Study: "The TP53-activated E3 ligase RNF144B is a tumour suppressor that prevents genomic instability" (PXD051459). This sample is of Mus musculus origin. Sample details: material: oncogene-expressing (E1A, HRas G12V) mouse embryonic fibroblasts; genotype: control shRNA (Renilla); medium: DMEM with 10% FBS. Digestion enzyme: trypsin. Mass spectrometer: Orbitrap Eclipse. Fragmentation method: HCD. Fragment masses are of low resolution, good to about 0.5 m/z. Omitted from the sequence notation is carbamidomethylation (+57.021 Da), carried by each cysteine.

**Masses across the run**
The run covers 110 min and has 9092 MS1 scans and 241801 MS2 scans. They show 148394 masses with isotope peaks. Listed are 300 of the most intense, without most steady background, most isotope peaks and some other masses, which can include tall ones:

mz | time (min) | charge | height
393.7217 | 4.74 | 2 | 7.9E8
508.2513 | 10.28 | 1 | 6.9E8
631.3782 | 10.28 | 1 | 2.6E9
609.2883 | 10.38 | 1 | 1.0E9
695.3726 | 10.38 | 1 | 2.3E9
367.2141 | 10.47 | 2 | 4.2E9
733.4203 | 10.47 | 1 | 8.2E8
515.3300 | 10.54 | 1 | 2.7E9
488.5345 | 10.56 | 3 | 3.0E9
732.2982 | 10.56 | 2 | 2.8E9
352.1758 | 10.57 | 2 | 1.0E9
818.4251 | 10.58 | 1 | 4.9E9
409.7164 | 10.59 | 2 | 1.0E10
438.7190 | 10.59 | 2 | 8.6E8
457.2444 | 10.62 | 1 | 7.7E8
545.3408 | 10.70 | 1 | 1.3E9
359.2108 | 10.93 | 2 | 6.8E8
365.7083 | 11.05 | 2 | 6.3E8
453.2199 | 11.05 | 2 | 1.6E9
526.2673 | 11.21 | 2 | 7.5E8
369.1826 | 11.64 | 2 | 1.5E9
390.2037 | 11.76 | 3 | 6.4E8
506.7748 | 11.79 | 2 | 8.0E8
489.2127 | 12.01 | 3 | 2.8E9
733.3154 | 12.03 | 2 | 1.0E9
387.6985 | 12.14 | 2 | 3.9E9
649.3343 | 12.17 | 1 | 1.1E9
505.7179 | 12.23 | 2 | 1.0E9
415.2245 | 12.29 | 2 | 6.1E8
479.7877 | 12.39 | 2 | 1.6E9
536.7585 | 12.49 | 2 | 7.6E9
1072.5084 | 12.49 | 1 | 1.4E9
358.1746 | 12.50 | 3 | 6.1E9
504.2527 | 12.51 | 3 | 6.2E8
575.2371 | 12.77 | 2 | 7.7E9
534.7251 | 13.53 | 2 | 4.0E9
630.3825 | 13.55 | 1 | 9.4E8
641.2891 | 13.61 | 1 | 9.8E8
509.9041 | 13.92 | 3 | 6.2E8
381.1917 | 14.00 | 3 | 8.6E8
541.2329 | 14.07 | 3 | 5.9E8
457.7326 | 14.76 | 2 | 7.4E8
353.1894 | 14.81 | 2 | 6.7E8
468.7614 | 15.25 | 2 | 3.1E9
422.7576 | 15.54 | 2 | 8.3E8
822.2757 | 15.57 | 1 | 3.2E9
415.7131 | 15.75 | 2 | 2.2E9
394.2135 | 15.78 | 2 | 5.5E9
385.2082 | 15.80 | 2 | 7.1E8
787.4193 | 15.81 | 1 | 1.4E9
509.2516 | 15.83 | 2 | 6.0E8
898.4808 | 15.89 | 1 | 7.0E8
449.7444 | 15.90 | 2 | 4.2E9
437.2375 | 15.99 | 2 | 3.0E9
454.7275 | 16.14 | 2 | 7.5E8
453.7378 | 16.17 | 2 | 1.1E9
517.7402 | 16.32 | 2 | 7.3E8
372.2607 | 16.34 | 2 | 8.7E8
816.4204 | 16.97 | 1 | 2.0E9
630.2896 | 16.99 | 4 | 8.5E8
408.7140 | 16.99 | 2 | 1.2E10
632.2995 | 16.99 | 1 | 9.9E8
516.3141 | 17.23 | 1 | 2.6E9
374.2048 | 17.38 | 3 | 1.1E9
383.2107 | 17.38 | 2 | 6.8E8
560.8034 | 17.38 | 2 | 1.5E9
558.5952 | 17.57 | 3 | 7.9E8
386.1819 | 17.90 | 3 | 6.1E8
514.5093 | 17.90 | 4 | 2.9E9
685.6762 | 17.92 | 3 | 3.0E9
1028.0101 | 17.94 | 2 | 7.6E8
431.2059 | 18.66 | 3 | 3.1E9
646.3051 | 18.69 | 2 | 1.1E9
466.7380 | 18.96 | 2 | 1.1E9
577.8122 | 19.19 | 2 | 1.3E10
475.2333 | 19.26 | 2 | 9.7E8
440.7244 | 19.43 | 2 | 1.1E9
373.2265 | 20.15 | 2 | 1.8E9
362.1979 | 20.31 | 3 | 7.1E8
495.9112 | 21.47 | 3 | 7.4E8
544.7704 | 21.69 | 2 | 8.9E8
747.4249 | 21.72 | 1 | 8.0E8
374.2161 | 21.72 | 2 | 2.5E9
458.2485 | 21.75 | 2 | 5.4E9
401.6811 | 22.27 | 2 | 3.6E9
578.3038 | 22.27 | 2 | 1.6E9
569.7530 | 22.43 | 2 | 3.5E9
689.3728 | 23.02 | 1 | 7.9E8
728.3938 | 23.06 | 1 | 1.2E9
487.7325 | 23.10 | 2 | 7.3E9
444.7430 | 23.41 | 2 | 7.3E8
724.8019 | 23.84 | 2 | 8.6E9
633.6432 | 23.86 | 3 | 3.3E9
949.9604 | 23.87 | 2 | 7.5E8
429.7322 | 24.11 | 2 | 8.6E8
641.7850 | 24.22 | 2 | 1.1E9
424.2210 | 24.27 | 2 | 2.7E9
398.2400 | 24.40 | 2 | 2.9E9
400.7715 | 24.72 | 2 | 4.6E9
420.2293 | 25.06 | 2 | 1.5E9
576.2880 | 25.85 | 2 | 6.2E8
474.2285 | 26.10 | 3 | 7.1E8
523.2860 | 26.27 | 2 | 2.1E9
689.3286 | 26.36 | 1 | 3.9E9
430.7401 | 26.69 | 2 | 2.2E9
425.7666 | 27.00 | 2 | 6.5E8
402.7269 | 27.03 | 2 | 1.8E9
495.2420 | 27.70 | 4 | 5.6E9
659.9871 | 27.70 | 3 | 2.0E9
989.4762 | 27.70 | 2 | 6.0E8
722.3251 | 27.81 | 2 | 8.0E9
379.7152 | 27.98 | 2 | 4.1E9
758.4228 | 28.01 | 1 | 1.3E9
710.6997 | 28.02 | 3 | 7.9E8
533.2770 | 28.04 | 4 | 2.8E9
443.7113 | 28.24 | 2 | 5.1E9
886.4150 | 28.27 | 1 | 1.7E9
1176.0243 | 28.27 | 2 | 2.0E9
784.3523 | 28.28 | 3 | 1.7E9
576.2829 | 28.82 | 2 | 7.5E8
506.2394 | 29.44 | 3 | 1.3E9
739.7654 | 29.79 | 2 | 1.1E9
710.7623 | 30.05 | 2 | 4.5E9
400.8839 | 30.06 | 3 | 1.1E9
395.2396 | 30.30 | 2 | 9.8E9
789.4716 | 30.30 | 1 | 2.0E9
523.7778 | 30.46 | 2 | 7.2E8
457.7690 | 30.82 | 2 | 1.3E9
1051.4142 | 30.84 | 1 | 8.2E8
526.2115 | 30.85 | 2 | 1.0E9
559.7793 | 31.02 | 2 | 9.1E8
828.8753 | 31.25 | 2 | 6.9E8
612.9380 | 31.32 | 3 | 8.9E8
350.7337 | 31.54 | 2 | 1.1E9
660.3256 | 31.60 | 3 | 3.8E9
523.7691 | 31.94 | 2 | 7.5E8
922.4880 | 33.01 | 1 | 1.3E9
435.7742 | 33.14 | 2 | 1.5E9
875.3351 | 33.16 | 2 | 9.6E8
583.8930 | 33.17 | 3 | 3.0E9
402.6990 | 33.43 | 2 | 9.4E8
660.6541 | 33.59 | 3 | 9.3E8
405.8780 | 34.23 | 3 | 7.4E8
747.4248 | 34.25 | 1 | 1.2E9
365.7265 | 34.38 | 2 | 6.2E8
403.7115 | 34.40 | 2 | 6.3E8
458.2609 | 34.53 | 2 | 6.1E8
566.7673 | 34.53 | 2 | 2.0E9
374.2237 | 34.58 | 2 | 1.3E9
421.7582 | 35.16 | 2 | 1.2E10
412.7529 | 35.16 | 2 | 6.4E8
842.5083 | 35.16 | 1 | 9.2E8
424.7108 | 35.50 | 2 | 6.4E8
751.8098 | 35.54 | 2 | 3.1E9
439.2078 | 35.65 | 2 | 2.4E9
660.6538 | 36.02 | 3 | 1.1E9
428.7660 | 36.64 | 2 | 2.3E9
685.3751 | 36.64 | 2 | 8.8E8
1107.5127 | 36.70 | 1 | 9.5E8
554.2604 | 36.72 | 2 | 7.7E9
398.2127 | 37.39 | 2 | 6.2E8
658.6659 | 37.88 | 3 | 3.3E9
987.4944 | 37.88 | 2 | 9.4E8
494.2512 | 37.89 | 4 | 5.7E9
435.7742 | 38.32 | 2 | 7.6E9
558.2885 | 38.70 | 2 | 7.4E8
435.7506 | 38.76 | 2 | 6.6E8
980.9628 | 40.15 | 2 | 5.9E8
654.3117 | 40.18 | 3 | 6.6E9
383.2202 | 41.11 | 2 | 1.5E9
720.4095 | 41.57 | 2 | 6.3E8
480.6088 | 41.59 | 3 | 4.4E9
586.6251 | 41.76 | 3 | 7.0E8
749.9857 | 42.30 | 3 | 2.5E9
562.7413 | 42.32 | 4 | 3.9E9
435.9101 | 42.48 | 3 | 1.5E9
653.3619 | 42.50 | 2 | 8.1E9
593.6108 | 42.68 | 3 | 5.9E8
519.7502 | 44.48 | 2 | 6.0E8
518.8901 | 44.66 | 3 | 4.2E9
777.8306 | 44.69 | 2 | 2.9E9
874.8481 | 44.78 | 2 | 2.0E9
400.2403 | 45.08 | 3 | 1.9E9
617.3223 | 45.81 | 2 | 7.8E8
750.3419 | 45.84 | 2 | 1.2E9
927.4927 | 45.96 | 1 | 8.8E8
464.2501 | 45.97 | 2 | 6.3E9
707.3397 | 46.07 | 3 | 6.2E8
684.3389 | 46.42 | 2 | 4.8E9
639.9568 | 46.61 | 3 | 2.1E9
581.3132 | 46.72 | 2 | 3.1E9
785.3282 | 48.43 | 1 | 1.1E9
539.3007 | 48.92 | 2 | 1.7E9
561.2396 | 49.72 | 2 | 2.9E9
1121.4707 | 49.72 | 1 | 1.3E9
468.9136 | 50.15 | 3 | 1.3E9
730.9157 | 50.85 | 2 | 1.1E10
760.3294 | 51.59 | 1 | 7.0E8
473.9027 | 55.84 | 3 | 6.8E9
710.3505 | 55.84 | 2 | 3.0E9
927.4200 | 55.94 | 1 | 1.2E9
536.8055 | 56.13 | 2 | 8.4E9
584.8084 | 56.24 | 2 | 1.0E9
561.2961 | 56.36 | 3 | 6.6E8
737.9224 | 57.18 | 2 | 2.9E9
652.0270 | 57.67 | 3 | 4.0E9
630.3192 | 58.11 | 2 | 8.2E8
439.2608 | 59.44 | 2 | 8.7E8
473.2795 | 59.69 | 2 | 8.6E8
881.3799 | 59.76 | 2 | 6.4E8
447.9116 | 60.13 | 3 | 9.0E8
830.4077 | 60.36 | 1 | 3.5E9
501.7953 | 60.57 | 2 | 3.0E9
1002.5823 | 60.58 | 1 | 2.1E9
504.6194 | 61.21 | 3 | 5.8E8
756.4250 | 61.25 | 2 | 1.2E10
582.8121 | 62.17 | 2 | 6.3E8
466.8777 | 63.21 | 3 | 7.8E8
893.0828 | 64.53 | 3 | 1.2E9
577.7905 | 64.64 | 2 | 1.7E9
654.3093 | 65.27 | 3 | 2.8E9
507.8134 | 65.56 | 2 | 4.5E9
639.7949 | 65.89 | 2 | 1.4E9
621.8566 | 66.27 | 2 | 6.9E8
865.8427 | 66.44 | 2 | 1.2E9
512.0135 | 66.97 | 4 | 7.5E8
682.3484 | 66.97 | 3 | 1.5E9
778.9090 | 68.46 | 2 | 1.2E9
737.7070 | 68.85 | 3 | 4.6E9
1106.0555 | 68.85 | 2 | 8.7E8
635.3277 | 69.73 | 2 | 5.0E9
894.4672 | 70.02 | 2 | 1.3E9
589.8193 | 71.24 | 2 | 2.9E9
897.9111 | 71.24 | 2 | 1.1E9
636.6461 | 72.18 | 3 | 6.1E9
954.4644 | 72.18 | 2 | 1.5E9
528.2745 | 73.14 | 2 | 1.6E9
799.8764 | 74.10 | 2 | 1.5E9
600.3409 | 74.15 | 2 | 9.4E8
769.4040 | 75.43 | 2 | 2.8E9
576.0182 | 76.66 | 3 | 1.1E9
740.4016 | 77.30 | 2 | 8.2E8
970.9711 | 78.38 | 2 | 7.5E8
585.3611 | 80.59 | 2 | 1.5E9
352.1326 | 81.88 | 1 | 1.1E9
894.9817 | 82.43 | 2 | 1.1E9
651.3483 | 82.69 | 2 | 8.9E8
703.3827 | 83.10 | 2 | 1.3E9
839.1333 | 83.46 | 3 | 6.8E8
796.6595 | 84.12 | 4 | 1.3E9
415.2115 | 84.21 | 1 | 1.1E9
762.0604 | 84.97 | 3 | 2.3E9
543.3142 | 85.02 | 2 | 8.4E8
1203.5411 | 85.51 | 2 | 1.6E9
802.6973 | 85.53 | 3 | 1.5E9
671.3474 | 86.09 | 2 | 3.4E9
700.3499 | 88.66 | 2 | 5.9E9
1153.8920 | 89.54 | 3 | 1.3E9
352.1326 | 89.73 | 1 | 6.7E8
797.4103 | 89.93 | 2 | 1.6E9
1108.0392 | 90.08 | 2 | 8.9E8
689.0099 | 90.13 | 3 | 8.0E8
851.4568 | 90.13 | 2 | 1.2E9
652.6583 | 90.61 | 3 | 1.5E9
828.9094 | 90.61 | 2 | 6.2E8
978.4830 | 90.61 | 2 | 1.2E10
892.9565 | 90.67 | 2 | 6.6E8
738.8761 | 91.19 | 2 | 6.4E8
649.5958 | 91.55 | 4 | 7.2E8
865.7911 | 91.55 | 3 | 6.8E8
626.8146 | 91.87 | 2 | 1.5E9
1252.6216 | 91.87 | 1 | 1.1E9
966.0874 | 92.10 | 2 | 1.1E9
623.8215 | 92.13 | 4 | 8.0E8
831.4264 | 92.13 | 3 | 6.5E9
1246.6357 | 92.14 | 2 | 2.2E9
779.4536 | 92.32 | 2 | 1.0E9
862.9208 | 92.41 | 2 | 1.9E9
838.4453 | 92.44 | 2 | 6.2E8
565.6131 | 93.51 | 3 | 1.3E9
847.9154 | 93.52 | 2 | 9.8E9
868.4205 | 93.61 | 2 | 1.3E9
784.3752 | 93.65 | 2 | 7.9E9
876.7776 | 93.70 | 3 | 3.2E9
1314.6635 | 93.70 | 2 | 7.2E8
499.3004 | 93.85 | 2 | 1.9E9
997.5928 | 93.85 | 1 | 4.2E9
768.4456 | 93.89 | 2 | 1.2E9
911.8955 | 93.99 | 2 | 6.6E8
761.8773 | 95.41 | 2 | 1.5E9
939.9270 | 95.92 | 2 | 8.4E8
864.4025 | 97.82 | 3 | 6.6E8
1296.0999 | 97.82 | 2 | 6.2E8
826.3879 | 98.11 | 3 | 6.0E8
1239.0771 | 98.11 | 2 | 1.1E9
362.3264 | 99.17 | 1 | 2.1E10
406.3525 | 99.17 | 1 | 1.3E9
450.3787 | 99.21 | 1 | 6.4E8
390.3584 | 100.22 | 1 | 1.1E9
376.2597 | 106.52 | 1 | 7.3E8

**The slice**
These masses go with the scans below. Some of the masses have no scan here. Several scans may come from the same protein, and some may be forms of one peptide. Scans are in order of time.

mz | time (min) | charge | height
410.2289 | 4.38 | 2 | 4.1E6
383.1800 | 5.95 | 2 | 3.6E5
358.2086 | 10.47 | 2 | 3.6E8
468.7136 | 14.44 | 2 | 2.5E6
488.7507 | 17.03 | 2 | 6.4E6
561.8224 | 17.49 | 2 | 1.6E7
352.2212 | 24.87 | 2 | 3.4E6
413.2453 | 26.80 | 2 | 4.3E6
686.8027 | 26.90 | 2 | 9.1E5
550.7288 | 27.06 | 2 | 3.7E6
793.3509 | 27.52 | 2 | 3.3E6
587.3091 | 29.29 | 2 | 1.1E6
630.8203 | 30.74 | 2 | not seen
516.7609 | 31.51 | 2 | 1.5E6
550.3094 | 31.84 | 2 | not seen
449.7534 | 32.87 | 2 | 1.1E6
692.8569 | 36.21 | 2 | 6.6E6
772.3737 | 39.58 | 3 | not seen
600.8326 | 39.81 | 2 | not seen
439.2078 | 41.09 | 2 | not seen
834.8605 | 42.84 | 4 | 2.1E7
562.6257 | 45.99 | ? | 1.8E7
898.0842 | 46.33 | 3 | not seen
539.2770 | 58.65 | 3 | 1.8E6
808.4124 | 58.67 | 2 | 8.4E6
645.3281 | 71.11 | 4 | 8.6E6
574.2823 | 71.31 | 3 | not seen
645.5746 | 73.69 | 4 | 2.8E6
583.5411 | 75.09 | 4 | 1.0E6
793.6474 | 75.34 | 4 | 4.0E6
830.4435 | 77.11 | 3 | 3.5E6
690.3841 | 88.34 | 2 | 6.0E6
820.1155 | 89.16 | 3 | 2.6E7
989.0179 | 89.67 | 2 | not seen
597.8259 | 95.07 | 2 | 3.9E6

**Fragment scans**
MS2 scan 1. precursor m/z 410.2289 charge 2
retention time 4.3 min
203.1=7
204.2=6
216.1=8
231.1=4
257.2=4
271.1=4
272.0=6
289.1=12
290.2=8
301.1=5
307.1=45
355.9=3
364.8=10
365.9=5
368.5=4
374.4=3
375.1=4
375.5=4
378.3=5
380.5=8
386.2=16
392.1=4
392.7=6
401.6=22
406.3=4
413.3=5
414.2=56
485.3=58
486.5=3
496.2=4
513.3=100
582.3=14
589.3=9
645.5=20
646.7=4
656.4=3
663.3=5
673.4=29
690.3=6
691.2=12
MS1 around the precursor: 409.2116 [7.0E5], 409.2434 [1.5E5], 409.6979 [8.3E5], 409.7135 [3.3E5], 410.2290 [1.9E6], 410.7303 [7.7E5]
Fragment annotation:
y2 307.1
y3 406.3
y6 663.3
b3 301.1
b4 414.2
b5 513.3
b6 673.4
y2-H2O 289.1
y5-NH3 589.3
b5-NH3 496.2
a4 386.2
a5 485.3
First choice: RGSIVCK
Est. probability: 95%
From: Phosphoribosyl pyrophosphate synthase-associated protein 1 (Prpsap1, Q9D0M1)

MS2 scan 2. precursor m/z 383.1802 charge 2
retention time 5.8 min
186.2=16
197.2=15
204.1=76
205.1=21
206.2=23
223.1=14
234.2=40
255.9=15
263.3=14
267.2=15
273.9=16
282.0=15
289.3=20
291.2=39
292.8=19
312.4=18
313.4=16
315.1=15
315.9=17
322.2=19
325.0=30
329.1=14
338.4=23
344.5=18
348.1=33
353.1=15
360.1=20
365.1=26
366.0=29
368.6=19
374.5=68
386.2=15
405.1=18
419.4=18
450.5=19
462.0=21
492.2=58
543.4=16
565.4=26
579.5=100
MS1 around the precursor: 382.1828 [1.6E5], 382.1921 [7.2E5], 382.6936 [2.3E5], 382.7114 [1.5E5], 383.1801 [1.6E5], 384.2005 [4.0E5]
Fragment annotation:
y2 204.1
y3 291.2
y4 348.1
y5 405.1
y6 492.2
precursor-H2O^2+ 374.5
First choice: WSSGGSGK
Est. probability: 99%
From: Golgi to ER traffic protein 4 homolog (Get4, Q9D1H7)

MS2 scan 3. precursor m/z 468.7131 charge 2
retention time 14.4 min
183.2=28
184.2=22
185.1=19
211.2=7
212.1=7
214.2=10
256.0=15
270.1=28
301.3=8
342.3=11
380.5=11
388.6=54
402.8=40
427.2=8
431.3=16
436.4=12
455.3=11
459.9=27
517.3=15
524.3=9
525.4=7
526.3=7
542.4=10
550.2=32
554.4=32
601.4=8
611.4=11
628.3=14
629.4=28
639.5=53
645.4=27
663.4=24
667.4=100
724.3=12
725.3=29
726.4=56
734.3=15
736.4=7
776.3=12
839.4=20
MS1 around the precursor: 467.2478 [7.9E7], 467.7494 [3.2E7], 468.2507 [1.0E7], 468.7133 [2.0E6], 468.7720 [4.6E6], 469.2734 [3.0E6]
Fragment annotation:
y3 436.4
y4 550.2
y5 663.4
y6 734.3
y5-H2O 645.4
b3-H2O 256.0
precursor-H2O^2+ 459.9
First choice: DSALNCTR
Est. probability: 99%
From: Zinc finger CCHC-type and RNA-binding motif-containing protein 1 (Zcrb1, Q9CZ96)

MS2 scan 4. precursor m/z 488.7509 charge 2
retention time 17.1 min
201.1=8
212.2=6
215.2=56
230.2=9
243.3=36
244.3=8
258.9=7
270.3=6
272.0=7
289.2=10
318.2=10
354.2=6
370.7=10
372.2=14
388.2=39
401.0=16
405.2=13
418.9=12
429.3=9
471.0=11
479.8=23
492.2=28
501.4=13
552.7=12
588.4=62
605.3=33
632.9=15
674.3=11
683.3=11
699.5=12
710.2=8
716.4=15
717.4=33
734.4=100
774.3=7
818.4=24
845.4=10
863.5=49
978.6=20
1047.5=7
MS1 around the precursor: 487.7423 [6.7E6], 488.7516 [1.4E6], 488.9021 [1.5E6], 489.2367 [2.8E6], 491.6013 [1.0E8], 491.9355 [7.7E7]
Fragment annotation:
y3 318.2
y4 405.2
y5 492.2
y6 605.3
y7 734.4
y8 863.5
b2 243.3
b3 372.2
b7 716.4
y4-NH3 388.2
y8-H2O 845.4
b3-H2O 354.2
a2 215.2
precursor-H2O^2+ 479.8
First choice: LEELSSGNK
Est. probability: 99%
From: CCAAT/enhancer-binding protein zeta (Cebpz, A0A0R4J046)

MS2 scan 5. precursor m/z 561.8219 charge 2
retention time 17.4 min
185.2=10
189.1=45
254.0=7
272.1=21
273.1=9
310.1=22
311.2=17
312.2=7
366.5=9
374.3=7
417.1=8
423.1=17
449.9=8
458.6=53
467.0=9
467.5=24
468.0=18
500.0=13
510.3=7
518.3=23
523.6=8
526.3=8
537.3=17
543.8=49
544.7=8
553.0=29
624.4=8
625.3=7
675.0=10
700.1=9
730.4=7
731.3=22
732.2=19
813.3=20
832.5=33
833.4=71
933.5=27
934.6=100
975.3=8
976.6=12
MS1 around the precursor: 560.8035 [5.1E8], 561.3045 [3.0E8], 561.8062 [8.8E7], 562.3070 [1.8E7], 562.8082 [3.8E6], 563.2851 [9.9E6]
Fragment annotation: no ion series assigned
First choice: no peptide assigned

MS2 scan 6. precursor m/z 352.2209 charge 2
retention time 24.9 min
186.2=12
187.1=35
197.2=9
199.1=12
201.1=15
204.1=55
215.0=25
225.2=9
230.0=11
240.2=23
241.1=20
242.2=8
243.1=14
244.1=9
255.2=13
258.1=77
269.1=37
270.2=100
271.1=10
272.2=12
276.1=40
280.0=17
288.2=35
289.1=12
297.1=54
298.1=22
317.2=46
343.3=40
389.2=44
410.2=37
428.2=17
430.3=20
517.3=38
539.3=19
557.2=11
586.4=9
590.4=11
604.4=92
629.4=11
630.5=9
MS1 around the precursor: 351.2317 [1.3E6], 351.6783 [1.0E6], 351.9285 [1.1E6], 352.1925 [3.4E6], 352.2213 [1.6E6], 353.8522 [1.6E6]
Fragment annotation:
y2 204.1
y3 317.2
y4 430.3
y5 517.3
y6 604.4
b2 187.1
b6 557.2
y2-H2O 186.2
b6-H2O 539.3
precursor-H2O^2+ 343.3
First choice: VSSLLGK
Est. probability: 98%
From: Solute carrier family 12 member 4 (Slc12a4, Q9JIS8)

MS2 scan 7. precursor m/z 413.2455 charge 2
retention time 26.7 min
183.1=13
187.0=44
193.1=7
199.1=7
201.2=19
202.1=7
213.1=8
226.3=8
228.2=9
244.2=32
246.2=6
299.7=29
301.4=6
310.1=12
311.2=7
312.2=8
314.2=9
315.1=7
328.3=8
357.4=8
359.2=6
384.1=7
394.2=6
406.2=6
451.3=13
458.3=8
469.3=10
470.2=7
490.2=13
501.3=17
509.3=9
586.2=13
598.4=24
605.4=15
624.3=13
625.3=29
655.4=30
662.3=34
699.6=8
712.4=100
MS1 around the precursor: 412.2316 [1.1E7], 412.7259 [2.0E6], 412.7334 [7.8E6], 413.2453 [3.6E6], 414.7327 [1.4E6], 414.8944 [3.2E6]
Fragment annotation:
y2 244.2
y3 357.4
y5 501.3
y6 598.4
y6^2+ 299.7
y7 655.4
y7^2+ 328.3
y8 712.4
b3 228.2
b6 469.3
y2-H2O 226.3
b6-H2O 451.3
First choice: LGGPGSLPK
Est. probability: 99%
From: Leucine-rich repeat-containing protein 58 (Lrrc58, Q3UGP9)

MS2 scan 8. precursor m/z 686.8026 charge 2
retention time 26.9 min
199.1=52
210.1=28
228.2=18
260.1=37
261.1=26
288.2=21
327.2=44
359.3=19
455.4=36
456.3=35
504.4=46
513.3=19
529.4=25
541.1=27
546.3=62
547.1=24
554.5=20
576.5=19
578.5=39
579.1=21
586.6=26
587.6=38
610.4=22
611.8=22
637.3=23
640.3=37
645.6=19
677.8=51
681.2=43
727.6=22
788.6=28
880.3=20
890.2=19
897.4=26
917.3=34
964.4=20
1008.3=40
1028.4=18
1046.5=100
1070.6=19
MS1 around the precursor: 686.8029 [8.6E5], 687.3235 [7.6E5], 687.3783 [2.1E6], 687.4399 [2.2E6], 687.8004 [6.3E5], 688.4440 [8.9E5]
Fragment annotation:
y4 546.3
y6 788.6
y7 917.3
y8 1046.5
y9^2+ 587.6
y10^2+ 637.3
b2 199.1
b3 327.2
b8 964.4
y2-H2O 260.1
y4-NH3 529.4
y8-H2O 1028.4
precursor-H2O^2+ 677.8
First choice: VVQEENQHMQM
Est. probability: 99%
From: ELKS/Rab6-interacting/CAST family member 1 (Erc1, Q99MI1)

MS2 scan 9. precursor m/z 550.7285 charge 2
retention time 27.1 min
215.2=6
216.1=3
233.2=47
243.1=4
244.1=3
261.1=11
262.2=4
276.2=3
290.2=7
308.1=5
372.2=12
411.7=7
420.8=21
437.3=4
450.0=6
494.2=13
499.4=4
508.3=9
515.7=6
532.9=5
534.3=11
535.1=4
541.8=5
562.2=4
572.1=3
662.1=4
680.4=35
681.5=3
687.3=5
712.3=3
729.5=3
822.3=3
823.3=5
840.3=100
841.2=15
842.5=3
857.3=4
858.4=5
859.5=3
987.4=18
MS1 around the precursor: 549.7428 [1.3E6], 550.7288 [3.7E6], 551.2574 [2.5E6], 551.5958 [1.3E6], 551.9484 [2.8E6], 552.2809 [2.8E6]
Fragment annotation:
y2 290.2
y3 450.0
y4^2+ 276.2
y5 680.4
y6 840.3
y6^2+ 420.8
y7 987.4
y7^2+ 494.2
b2 261.1
y4-NH3 534.3
y5-H2O 662.1
y6-H2O 822.3
y6-NH3 823.3
b2-H2O 243.1
a2 233.2
precursor-H2O^2+ 541.8
y4-NH3 M+1 535.1
y5 M+1 681.5
y6 M+1 841.2
First choice: LFCETCDR
Est. probability: 99%
From: E3 ubiquitin-protein ligase TRIM33 (Trim33, Q99PP7)

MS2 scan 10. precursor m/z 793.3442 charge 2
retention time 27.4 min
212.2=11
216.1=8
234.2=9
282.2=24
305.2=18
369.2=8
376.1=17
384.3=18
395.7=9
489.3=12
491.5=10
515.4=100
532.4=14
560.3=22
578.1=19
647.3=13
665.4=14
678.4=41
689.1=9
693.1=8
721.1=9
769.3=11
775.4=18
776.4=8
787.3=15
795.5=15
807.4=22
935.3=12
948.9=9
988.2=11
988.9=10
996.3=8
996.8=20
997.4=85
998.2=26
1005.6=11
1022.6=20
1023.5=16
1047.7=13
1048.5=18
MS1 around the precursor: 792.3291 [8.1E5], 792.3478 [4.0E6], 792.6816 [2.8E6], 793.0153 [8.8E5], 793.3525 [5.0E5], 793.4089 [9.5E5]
Fragment annotation: no ion series assigned
First choice: unknown

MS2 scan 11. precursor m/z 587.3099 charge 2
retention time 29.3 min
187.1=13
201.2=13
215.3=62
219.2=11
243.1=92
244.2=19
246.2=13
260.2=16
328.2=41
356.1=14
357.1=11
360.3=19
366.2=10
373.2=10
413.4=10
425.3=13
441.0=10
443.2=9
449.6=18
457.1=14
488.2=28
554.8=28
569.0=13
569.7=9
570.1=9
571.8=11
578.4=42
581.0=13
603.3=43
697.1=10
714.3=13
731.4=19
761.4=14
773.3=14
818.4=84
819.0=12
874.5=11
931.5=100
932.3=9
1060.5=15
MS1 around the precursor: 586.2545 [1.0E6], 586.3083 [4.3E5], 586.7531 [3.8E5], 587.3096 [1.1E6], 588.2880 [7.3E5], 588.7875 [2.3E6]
Fragment annotation:
y2 246.2
y3 360.3
y4 488.2
y5 603.3
y6 731.4
y6^2+ 366.2
y7 818.4
y8 931.5
y9 1060.5
b2 243.1
b3 356.1
b4 443.2
y6-NH3 714.3
b4-H2O 425.3
a2 215.3
a3 328.2
precursor-H2O^2+ 578.4
y8 M+1 932.3
First choice: LELSQN(+0.98)QNVK
Est. probability: 90%
From: Transferrin receptor protein 1 (Tfrc, Q62351)

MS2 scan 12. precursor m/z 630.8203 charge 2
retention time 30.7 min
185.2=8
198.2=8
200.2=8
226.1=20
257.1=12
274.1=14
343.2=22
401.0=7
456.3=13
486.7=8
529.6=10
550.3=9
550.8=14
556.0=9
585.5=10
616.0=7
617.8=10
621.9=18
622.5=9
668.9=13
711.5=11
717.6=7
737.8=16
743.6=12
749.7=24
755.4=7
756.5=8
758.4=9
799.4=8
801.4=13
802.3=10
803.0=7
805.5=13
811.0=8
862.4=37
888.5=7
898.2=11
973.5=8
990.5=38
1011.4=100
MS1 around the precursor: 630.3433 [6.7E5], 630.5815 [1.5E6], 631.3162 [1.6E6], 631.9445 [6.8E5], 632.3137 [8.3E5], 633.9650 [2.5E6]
Fragment annotation:
y3 343.2
y7 805.5
y8 862.4
y9 990.5
y9-NH3 973.5
y9-H2O^2+ 486.7
y10-H2O^2+ 550.8
y4 or b5 456.3
precursor-H2O^2+ 621.9
First choice: AAQQGGYEIPAR
Est. probability: 99%
From: Kinesin light chain (Klc1, A0A5F8MPZ2) (or a close relative)

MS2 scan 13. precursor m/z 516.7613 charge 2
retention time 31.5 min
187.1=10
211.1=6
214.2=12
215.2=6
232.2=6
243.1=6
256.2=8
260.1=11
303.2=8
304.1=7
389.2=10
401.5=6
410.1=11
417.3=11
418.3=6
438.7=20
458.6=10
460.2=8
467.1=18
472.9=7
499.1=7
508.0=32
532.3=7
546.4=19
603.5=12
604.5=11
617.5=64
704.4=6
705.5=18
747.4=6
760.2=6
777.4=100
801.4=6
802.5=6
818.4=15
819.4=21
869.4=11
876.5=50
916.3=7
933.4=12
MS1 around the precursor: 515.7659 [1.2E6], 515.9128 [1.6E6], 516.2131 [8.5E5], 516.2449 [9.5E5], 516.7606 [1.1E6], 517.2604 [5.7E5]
Fragment annotation:
y3 417.3
y4 546.4
y5 617.5
y6 777.4
y6^2+ 389.2
y7 876.5
y7^2+ 438.7
b3 256.2
precursor-H2O^2+ 508.0
First choice: GVVCAEIER
Est. probability: 99%
From: CCAAT/enhancer-binding protein zeta (Cebpz, A0A0R4J046)

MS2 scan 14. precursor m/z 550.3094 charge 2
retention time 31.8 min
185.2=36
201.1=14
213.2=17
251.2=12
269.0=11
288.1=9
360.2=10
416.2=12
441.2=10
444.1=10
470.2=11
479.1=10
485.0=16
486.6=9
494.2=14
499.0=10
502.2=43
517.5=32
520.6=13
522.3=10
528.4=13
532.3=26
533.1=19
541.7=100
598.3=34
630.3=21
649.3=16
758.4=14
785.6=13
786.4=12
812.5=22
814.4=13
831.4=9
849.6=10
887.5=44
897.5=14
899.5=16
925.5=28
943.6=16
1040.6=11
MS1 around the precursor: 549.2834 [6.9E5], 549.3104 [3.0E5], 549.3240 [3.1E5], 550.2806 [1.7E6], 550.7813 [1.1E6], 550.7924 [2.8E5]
Fragment annotation:
y4 416.2
y5 517.5
y6 630.3
y7 758.4
y8 887.5
b2 213.2
b4 470.2
b9 925.5
a2 185.2
a9 897.5
precursor-H2O^2+ 541.7
First choice: VIEQITGSPR
Est. probability: 99%
From: RPA-related protein RADX (Radx, Q8C779)

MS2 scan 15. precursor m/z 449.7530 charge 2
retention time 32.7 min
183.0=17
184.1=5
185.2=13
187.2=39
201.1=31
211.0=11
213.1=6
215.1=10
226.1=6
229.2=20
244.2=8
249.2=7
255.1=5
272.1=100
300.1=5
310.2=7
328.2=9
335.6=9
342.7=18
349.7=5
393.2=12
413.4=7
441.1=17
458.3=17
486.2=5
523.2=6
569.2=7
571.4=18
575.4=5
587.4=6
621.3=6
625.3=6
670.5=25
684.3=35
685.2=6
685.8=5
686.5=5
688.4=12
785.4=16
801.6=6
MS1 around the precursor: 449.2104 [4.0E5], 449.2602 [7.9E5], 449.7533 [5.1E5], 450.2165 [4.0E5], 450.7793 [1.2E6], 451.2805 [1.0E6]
Fragment annotation:
y2 272.1
y4 458.3
y5 571.4
y6 670.5
y6^2+ 335.6
b2 229.2
b3 328.2
b2-H2O 211.0
b3-H2O 310.2
a2 201.1
a3 300.1
a4 413.4
First choice: EVVIADPR
Est. probability: 95%
From: Transcriptional repressor NF-X1 (Nfx1, B1AY10)

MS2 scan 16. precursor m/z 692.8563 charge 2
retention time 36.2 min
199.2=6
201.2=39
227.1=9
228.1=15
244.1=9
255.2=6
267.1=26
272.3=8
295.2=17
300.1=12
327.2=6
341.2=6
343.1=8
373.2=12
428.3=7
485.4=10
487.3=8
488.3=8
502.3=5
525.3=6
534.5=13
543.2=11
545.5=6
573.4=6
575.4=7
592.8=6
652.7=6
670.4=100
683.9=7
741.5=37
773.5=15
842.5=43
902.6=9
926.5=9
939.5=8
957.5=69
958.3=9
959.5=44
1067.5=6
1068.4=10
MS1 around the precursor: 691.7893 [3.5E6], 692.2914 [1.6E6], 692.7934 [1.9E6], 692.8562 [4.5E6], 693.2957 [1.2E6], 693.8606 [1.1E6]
Fragment annotation:
y3 373.2
y4 502.3
y5 573.4
y6 670.4
y7 741.5
y8 842.5
y9 957.5
y11^2+ 592.8
b2 201.2
b3 300.1
b4 428.3
b5 543.2
y2-NH3 255.2
y4-NH3 485.4
y9-H2O 939.5
y10-H2O 1067.5
y10-NH3 1068.4
y10-H2O^2+ 534.5
b5-H2O 525.3
y2 or a3 272.3
precursor-H2O^2+ 683.9
y9 M+1 958.3
First choice: SLVQDTAPAETPR
Est. probability: 99%
From: Heme oxygenase 1 (Hmox1, P14901)

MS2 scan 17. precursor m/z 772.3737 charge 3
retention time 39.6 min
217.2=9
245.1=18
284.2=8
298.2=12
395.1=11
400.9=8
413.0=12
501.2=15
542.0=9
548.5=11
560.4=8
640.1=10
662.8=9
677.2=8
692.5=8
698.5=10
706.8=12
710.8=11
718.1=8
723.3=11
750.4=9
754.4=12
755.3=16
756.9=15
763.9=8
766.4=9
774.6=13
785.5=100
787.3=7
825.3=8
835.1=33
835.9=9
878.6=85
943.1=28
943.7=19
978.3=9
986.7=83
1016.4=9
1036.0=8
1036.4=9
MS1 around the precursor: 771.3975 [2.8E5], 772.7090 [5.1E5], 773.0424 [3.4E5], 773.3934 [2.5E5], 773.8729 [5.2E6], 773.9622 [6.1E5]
Fragment annotation:
y2 284.2
y6 787.3
y11^2+ 662.8
y13^2+ 756.9
y14^2+ 785.5
y15^2+ 835.1
y16^2+ 878.6
y17^2+ 943.1
y18^2+ 986.7
y19^2+ 1036.4
b2 245.1
b5 560.4
b19^2+ 1016.4
a2 217.2
First choice: EDVSESVGTSGQRPVFCPVHK
Est. probability: 99%
From: E3 ubiquitin-protein ligase TRIM33 (Trim33, Q99PP7)

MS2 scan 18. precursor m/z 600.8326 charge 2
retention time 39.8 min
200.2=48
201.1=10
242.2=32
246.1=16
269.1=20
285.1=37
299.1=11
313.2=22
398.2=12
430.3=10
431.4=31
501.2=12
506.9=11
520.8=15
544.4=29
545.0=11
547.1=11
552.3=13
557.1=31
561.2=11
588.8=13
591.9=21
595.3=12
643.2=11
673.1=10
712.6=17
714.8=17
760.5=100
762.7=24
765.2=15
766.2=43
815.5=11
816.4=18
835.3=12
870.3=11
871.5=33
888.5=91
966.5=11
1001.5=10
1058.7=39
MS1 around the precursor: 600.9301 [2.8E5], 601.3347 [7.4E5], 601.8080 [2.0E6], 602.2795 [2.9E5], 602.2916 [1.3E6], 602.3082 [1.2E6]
Fragment annotation:
y2 246.1
y4 431.4
y5 544.4
y7 760.5
y8 888.5
y9 1001.5
y10 1058.7
b3 200.2
b4 313.2
y8-NH3 871.5
precursor-H2O^2+ 591.9
First choice: AAGLQSEIGQVK
Est. probability: 99%
From: ELKS/Rab6-interacting/CAST family member 1 (Erc1, Q99MI1)

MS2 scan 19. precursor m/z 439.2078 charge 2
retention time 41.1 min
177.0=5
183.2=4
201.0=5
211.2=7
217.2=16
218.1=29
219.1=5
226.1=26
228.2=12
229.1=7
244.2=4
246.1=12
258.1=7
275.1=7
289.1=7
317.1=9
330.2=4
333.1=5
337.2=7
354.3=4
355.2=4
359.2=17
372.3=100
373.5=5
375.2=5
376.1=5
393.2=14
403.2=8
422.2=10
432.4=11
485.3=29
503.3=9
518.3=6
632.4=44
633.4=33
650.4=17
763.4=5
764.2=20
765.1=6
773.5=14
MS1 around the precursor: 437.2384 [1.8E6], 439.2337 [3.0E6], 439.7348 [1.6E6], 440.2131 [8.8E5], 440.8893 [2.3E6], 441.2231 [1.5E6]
Fragment annotation:
y4 432.4
y5 503.3
y6 632.4
y7 763.4
b3 375.2
y5-H2O 485.3
a2 218.1
b2-H2O or y2-H2O 228.2
b2 or y2 246.1
y3 or y6^2+ 317.1
First choice: NMEADAVK
Est. probability: 99%
From: Caspase-4 (Casp4, P70343)

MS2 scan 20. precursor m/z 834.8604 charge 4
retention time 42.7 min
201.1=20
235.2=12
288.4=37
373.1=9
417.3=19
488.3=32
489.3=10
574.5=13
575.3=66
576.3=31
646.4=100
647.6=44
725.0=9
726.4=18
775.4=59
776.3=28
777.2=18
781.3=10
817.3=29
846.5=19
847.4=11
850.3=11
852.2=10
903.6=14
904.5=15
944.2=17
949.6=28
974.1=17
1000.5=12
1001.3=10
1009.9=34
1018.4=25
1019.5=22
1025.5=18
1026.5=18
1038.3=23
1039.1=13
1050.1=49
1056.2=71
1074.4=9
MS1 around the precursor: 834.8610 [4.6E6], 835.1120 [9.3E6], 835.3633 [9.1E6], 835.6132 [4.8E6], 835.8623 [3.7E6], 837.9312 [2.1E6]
Fragment annotation:
y3 417.3
y4 488.3
y5 575.3
y6 646.4
y7 775.4
y8 846.5
y9 903.6
y10 1018.4
y11^2+ 574.5
b7 726.4
b10 1025.5
b16^2+ 852.2
b18^2+ 974.1
b19^2+ 1038.3
y10-H2O 1000.5
b4-H2O 373.1
y2 or y5^2+ 288.4
y4 M+1 489.3
y5 M+1 576.3
y6 M+1 647.6
y7 M+1 776.3
y8 M+1 847.4
First choice: TAMSTPHVAEPAENEHDEQDEN(+0.98)GAEASAELR
Est. probability: 35%
From: Moesin (Msn, P26041), if the peptide is right

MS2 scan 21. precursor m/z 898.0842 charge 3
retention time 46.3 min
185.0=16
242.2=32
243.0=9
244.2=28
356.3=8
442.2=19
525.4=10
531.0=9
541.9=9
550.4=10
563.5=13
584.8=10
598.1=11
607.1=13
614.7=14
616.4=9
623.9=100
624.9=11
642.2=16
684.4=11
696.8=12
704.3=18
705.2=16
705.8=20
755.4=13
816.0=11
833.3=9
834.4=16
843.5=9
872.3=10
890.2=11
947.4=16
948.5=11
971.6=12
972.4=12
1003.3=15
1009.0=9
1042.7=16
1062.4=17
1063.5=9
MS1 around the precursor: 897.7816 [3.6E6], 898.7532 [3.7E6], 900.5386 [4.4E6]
Fragment annotation:
y2 244.2
y7 704.3
y8 833.3
y10 947.4
y11 1062.4
y13^2+ 623.9
y14^2+ 705.8
b2 242.2
b4 442.2
b10^2+ 550.4
b11^2+ 607.1
b15^2+ 816.0
y10 M+1 948.5
y11 M+1 1063.5
First choice: LQAESKPEESLAYPSDGGEGTGNMPK
Est. probability: 90%
From: Lysine-specific demethylase 5C (Kdm5c, P41230)

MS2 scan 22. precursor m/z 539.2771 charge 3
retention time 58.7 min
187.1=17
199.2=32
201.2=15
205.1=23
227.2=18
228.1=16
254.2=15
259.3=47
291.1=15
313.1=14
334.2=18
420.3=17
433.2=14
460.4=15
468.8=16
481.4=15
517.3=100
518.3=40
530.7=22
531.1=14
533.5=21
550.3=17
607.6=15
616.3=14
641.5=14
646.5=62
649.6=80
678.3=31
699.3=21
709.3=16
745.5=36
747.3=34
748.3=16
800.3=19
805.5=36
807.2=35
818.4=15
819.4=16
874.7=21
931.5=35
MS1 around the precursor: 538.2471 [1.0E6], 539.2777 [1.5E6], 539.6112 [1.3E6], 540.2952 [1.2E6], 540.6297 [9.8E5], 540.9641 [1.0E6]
Fragment annotation:
y4 420.3
y5 517.3
y5^2+ 259.3
y6 646.5
y7 747.3
y8 818.4
b2 227.2
b6 699.3
b10^2+ 550.3
b12^2+ 649.6
b13^2+ 678.3
a2 199.2
precursor-H2O^3+ 533.5
y5 M+1 518.3
y7 M+1 748.3
First choice: LLEDVEVATEPTGSR
Est. probability: 99%
From: Immunoglobulin-binding protein 1 (Igbp1, Q61249)

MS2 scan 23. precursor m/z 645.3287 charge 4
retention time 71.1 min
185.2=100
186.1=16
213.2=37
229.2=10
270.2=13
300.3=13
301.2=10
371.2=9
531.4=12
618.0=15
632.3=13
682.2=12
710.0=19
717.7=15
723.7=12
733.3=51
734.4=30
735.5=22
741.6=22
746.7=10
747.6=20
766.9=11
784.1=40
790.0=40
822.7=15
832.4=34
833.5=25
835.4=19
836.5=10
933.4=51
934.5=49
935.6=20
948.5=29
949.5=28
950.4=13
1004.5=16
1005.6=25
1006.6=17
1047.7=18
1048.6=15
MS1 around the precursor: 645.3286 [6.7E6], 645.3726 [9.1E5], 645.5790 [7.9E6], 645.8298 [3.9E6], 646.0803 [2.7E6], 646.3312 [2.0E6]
Fragment annotation:
y3 371.2
y4 531.4
y5 632.3
y6 733.3
y7 832.4
y8 933.4
y9 1004.5
y12^2+ 710.0
y17^2+ 1005.6
y19^3+ 746.7
b2 213.2
b3 270.2
b10 1047.7
a2 185.2
y22^3+ or y14^2+ 822.7
y6 M+1 734.4
b10 M+1 1048.6
First choice: IVGAPMHDLLLWNNATVTTCHSK
Est. probability: 99%
From: C-1-tetrahydrofolate synthase, cytoplasmic (Mthfd1, Q922D8)

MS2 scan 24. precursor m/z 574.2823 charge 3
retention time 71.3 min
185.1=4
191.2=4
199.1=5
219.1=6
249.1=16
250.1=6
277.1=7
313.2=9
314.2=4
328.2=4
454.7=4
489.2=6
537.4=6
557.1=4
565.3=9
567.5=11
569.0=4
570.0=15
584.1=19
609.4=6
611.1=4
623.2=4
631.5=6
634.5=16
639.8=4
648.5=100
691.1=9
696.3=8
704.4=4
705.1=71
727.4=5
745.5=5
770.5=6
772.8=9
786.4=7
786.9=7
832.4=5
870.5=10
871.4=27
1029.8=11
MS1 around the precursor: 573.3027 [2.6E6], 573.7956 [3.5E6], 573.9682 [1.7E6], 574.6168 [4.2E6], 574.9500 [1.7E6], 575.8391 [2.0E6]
Fragment annotation:
y2 313.2
y10^2+ 634.5
b5 567.5
b6 727.4
b9 1029.8
b10^2+ 584.1
b11^2+ 648.5
b12^2+ 705.1
y4-H2O 537.4
First choice: RILALCMGNHELYM
Est. probability: 99%
From: Moesin (Msn, P26041) (or a close relative)

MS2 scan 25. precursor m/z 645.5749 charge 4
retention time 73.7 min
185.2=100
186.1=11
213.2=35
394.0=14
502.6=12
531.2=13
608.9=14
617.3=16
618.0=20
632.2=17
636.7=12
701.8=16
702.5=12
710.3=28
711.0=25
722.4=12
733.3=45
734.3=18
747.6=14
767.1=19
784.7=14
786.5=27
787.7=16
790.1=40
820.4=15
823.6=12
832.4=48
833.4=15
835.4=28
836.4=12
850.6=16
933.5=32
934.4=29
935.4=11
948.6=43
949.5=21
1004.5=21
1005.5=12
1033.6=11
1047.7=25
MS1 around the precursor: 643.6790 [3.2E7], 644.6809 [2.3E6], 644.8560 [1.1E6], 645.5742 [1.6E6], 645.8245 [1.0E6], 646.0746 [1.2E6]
Compared with scan 23, the neutral mass is about 0.98 Da heavier. Recurring here: that scan's b10, y4, y5, y6, y7, y8, y9 and y12^2+.
Fragment annotation:
y4 531.2
y5 632.2
y6 733.3
y7 832.4
y8 933.5
y9 1004.5
y11^2+ 617.3
y12^2+ 710.3
y13^2+ 767.1
y14^2+ 823.6
y21^3+ 790.1
b2 213.2
b10 1047.7
a2 185.2
y6 M+1 734.3
y7 M+1 833.4
y9 M+1 1005.5
First choice: IVGAPMHDLLLWNN(+0.98)ATVTTCHSK
Est. probability: 65%
Next best: IVGAPMHDLLLWN(+0.98)NATVTTCHSK [30%]
The fragments leave the site open.
From: C-1-tetrahydrofolate synthase, cytoplasmic (Mthfd1, Q922D8)

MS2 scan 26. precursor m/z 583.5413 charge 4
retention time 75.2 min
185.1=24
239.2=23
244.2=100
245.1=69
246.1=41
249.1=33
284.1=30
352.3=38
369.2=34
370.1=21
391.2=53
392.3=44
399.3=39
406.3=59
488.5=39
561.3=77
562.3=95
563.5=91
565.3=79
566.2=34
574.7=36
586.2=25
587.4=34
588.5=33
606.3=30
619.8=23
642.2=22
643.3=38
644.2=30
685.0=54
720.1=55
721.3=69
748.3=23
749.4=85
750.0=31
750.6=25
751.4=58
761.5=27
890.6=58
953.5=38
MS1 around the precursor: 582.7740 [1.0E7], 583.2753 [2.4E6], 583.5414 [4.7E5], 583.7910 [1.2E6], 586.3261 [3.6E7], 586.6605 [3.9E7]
Fragment annotation:
y4 406.3
y6 606.3
y7 721.3
b5 565.3
b9^2+ 488.5
b10^2+ 562.3
b12^2+ 685.0
b7 or b13^2+ 749.4
b5 M+1 566.2
First choice: AREHAPSIIFMDEIDSIGSSR
Est. probability: 90%
From: 26S proteasome regulatory subunit 8 (Psmc5, P62196)

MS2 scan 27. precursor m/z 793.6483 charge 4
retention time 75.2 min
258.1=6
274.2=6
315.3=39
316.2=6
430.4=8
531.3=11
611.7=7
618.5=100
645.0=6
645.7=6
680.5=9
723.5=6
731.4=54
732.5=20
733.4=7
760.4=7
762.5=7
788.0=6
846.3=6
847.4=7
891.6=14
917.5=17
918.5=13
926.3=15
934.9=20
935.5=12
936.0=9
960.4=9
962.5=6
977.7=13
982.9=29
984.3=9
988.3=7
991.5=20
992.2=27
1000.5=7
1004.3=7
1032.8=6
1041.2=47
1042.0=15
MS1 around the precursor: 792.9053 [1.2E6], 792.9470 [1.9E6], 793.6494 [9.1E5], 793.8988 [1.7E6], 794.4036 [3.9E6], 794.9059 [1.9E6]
Fragment annotation:
y3 315.3
y4 430.4
y5 531.3
y6 618.5
y7 731.4
y8 917.5
b7 760.4
b8 847.4
b9 960.4
b17^2+ 891.6
b18^2+ 934.9
b19^2+ 991.5
b20^2+ 1041.2
b3-H2O 258.1
y7 M+1 732.5
First choice: SSTFLSHSLSNQAGVHQSLVSSWLSTDPAK
Est. probability: 99%
From: Nucleoporin Nup43 (Nup43, P59235)

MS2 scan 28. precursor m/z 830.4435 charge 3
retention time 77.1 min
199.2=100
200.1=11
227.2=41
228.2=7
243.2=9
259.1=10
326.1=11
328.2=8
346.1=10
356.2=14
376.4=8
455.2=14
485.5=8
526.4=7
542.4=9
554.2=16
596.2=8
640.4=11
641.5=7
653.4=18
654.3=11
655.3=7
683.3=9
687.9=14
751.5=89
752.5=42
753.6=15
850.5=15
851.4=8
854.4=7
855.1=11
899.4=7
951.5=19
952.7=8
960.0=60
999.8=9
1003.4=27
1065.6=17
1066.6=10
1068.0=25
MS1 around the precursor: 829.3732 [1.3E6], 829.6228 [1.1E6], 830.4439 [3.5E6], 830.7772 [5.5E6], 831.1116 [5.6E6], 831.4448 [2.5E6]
Fragment annotation:
y4^2+ 259.1
y6 751.5
y6^2+ 376.4
y7 850.5
y8 951.5
y9 1065.6
y12^2+ 683.3
y15^2+ 854.4
y17^2+ 960.0
y17^3+ 640.4
y18^2+ 1003.4
y19^2+ 1068.0
b2 227.2
b3 356.2
b4^2+ 243.2
b12-H2O^2+ 653.4
a2 199.2
y6 M+1 752.5
y7 M+1 851.4
y9 M+1 1066.6
First choice: LIEESPIDEVVVTNTVPHELQK
Est. probability: 99%
From: Phosphoribosyl pyrophosphate synthase-associated protein 1 (Prpsap1, Q9D0M1)

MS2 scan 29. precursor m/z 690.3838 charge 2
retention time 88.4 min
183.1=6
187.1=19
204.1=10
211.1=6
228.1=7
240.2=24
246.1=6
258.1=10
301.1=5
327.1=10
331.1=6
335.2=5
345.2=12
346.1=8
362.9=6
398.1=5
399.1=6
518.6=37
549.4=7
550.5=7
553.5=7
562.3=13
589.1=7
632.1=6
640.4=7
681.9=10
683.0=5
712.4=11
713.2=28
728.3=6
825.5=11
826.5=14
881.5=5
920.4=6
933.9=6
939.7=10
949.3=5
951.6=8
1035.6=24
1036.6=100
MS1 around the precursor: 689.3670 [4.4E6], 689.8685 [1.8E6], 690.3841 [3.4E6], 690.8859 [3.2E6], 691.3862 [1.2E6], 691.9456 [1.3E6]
Fragment annotation:
y2 204.1
y3 335.2
y5 549.4
y6 712.4
y7 825.5
y9 1035.6
y9^2+ 518.6
b2 187.1
b3 258.1
b4 345.2
b3-H2O 240.2
b4-H2O 327.1
a7 640.4
First choice: VSASPLLYTLMGK
Est. probability: 99%
From: Transferrin receptor protein 1 (Tfrc, Q62351)

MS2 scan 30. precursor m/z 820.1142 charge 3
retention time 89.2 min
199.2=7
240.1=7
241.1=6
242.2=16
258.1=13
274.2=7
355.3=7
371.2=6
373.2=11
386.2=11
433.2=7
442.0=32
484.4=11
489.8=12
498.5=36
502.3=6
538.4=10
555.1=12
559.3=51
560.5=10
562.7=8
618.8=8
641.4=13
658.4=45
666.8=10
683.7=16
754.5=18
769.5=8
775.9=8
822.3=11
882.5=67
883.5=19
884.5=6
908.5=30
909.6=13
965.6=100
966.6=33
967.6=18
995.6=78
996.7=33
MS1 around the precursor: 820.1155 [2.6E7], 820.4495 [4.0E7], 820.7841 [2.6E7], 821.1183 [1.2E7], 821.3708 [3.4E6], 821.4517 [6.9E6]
Fragment annotation:
y2 274.2
y3 373.2
y4 502.3
y5 559.3
y6 658.4
y8 908.5
y9 965.6
b5 641.4
b6 754.5
b7 882.5
b7^2+ 442.0
b8 995.6
b8^2+ 498.5
b9^2+ 555.1
b10^2+ 618.8
b11^2+ 683.7
b13^2+ 775.9
y10-H2O^2+ 538.4
a2 199.2
a4 or y4-H2O 484.4
y5 M+1 560.5
b7 M+1 883.5
y9 M+1 966.6
b8 M+1 996.7
First choice: LLREELQLLQEQGSYVGEVVR
Est. probability: 99%
From: 26S proteasome regulatory subunit 8 (Psmc5, P62196)

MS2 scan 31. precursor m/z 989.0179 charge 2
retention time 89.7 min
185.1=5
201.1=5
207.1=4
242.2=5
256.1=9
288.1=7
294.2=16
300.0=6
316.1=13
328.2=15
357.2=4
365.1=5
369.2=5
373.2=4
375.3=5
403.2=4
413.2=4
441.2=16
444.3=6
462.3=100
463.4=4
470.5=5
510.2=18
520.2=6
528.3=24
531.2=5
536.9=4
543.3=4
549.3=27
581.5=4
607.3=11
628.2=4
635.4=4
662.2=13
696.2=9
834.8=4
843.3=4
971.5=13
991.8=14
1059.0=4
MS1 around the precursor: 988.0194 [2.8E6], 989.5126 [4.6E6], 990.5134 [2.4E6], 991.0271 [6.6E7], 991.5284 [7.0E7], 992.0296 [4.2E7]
Fragment annotation: no ion series assigned
First choice: no reliable match

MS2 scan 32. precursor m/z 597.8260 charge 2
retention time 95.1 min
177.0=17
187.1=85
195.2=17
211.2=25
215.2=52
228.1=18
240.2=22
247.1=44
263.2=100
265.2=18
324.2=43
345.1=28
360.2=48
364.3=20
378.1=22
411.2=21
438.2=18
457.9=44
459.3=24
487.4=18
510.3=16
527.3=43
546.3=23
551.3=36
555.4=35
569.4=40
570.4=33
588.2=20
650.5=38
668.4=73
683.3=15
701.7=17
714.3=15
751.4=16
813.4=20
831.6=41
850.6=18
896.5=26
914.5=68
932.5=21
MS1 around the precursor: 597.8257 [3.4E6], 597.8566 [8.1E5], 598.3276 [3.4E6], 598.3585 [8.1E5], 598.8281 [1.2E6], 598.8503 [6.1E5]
Relative to scan 29, this peptide measures about 185.12 Da lighter. Shared peaks include scan 29's b2 and b4. Moved by the same mass: that scan's y5 to 364.3 (y3 here), y6 to 527.3 (y4 here), y9 to 850.6 (y7 here).
Fragment annotation:
y2 263.2
y3 364.3
y4 527.3
y7 850.6
b2 187.1
b4 345.1
b6 555.4
b7 668.4
b9 932.5
b3-H2O 240.2
b8-H2O 813.4
b9-H2O 914.5
First choice: VSASPLLYTLM
Est. probability: 99%
From: Transferrin receptor protein 1 (Tfrc, Q62351)

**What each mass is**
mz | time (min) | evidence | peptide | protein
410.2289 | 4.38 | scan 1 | RGSIVCK | Prpsap1
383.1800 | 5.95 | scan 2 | WSSGGSGK | Get4
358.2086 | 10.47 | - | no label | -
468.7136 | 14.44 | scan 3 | DSALNCTR | Zcrb1
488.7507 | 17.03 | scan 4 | LEELSSGNK | Cebpz
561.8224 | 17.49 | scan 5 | no label | -
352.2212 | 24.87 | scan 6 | VSSLLGK | Slc12a4
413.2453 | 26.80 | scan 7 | LGGPGSLPK | Lrrc58
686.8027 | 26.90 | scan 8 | VVQEENQHMQM | Erc1
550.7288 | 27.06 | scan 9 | LFCETCDR | Trim33
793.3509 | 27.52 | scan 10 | no label | -
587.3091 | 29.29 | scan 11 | LELSQN(+0.98)QNVK | Tfrc
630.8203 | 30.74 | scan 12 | AAQQGGYEIPAR | Klc1 (or a close relative)
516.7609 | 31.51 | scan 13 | GVVCAEIER | Cebpz
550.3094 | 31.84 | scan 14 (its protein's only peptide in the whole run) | VIEQITGSPR | Radx (rests on one peptide)
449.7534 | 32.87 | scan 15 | EVVIADPR | Nfx1
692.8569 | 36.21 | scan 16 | SLVQDTAPAETPR | Hmox1
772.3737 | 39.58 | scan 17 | EDVSESVGTSGQRPVFCPVHK | Trim33
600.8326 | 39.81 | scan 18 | AAGLQSEIGQVK | Erc1
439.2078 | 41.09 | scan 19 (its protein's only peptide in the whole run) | NMEADAVK | Casp4 (rests on one peptide)
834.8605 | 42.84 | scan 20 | TAMSTPHVAEPAENEHDEQDEN(+0.98)GAEASAELR (only a guess) | Msn, if the peptide is right
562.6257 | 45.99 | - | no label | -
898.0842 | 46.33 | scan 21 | LQAESKPEESLAYPSDGGEGTGNMPK | Kdm5c
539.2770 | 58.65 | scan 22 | LLEDVEVATEPTGSR | Igbp1
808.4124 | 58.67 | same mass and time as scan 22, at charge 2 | LLEDVEVATEPTGSR | Igbp1
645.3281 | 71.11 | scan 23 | IVGAPMHDLLLWNNATVTTCHSK | Mthfd1
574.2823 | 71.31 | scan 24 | RILALCMGNHELYM | Msn (or a close relative)
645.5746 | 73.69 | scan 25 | IVGAPMHDLLLWNN(+0.98)ATVTTCHSK (site uncertain) | Mthfd1
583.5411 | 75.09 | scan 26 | AREHAPSIIFMDEIDSIGSSR | Psmc5
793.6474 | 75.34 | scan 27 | SSTFLSHSLSNQAGVHQSLVSSWLSTDPAK | Nup43
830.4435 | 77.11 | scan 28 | LIEESPIDEVVVTNTVPHELQK | Prpsap1
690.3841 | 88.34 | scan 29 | VSASPLLYTLMGK | Tfrc
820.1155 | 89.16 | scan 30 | LLREELQLLQEQGSYVGEVVR | Psmc5
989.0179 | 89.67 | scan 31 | no label | -
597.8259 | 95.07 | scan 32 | VSASPLLYTLM | Tfrc

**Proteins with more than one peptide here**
- Scans 1 and 28: 2 peptides of Phosphoribosyl pyrophosphate synthase-associated protein 1 (Prpsap1, Q9D0M1). These scans cover residues 110-116 and 296-317 of its 356 residues.
- Scans 4 and 13: 2 peptides of CCAAT/enhancer-binding protein zeta (Cebpz, A0A0R4J046). These scans cover residues 315-323 and 418-426 of its 1052 residues.
- Scans 8 and 18: 2 peptides of ELKS/Rab6-interacting/CAST family member 1 (Erc1, Q99MI1). These scans cover residues 217-227 and 461-472 of its 1120 residues.
- Scans 9 and 17: 2 peptides of E3 ubiquitin-protein ligase TRIM33 (Trim33, Q99PP7). These scans cover residues 276-296 and 302-309 of its 1142 residues.
- Scans 11, 29 and 32: 3 peptides of Transferrin receptor protein 1 (Tfrc, Q62351). These scans cover residues 367-376 and 499-511 of its 763 residues.
- Scans 26 and 30: 2 peptides of 26S proteasome regulatory subunit 8 (Psmc5, P62196). These scans cover residues 58-78 and 238-258 of its 406 residues.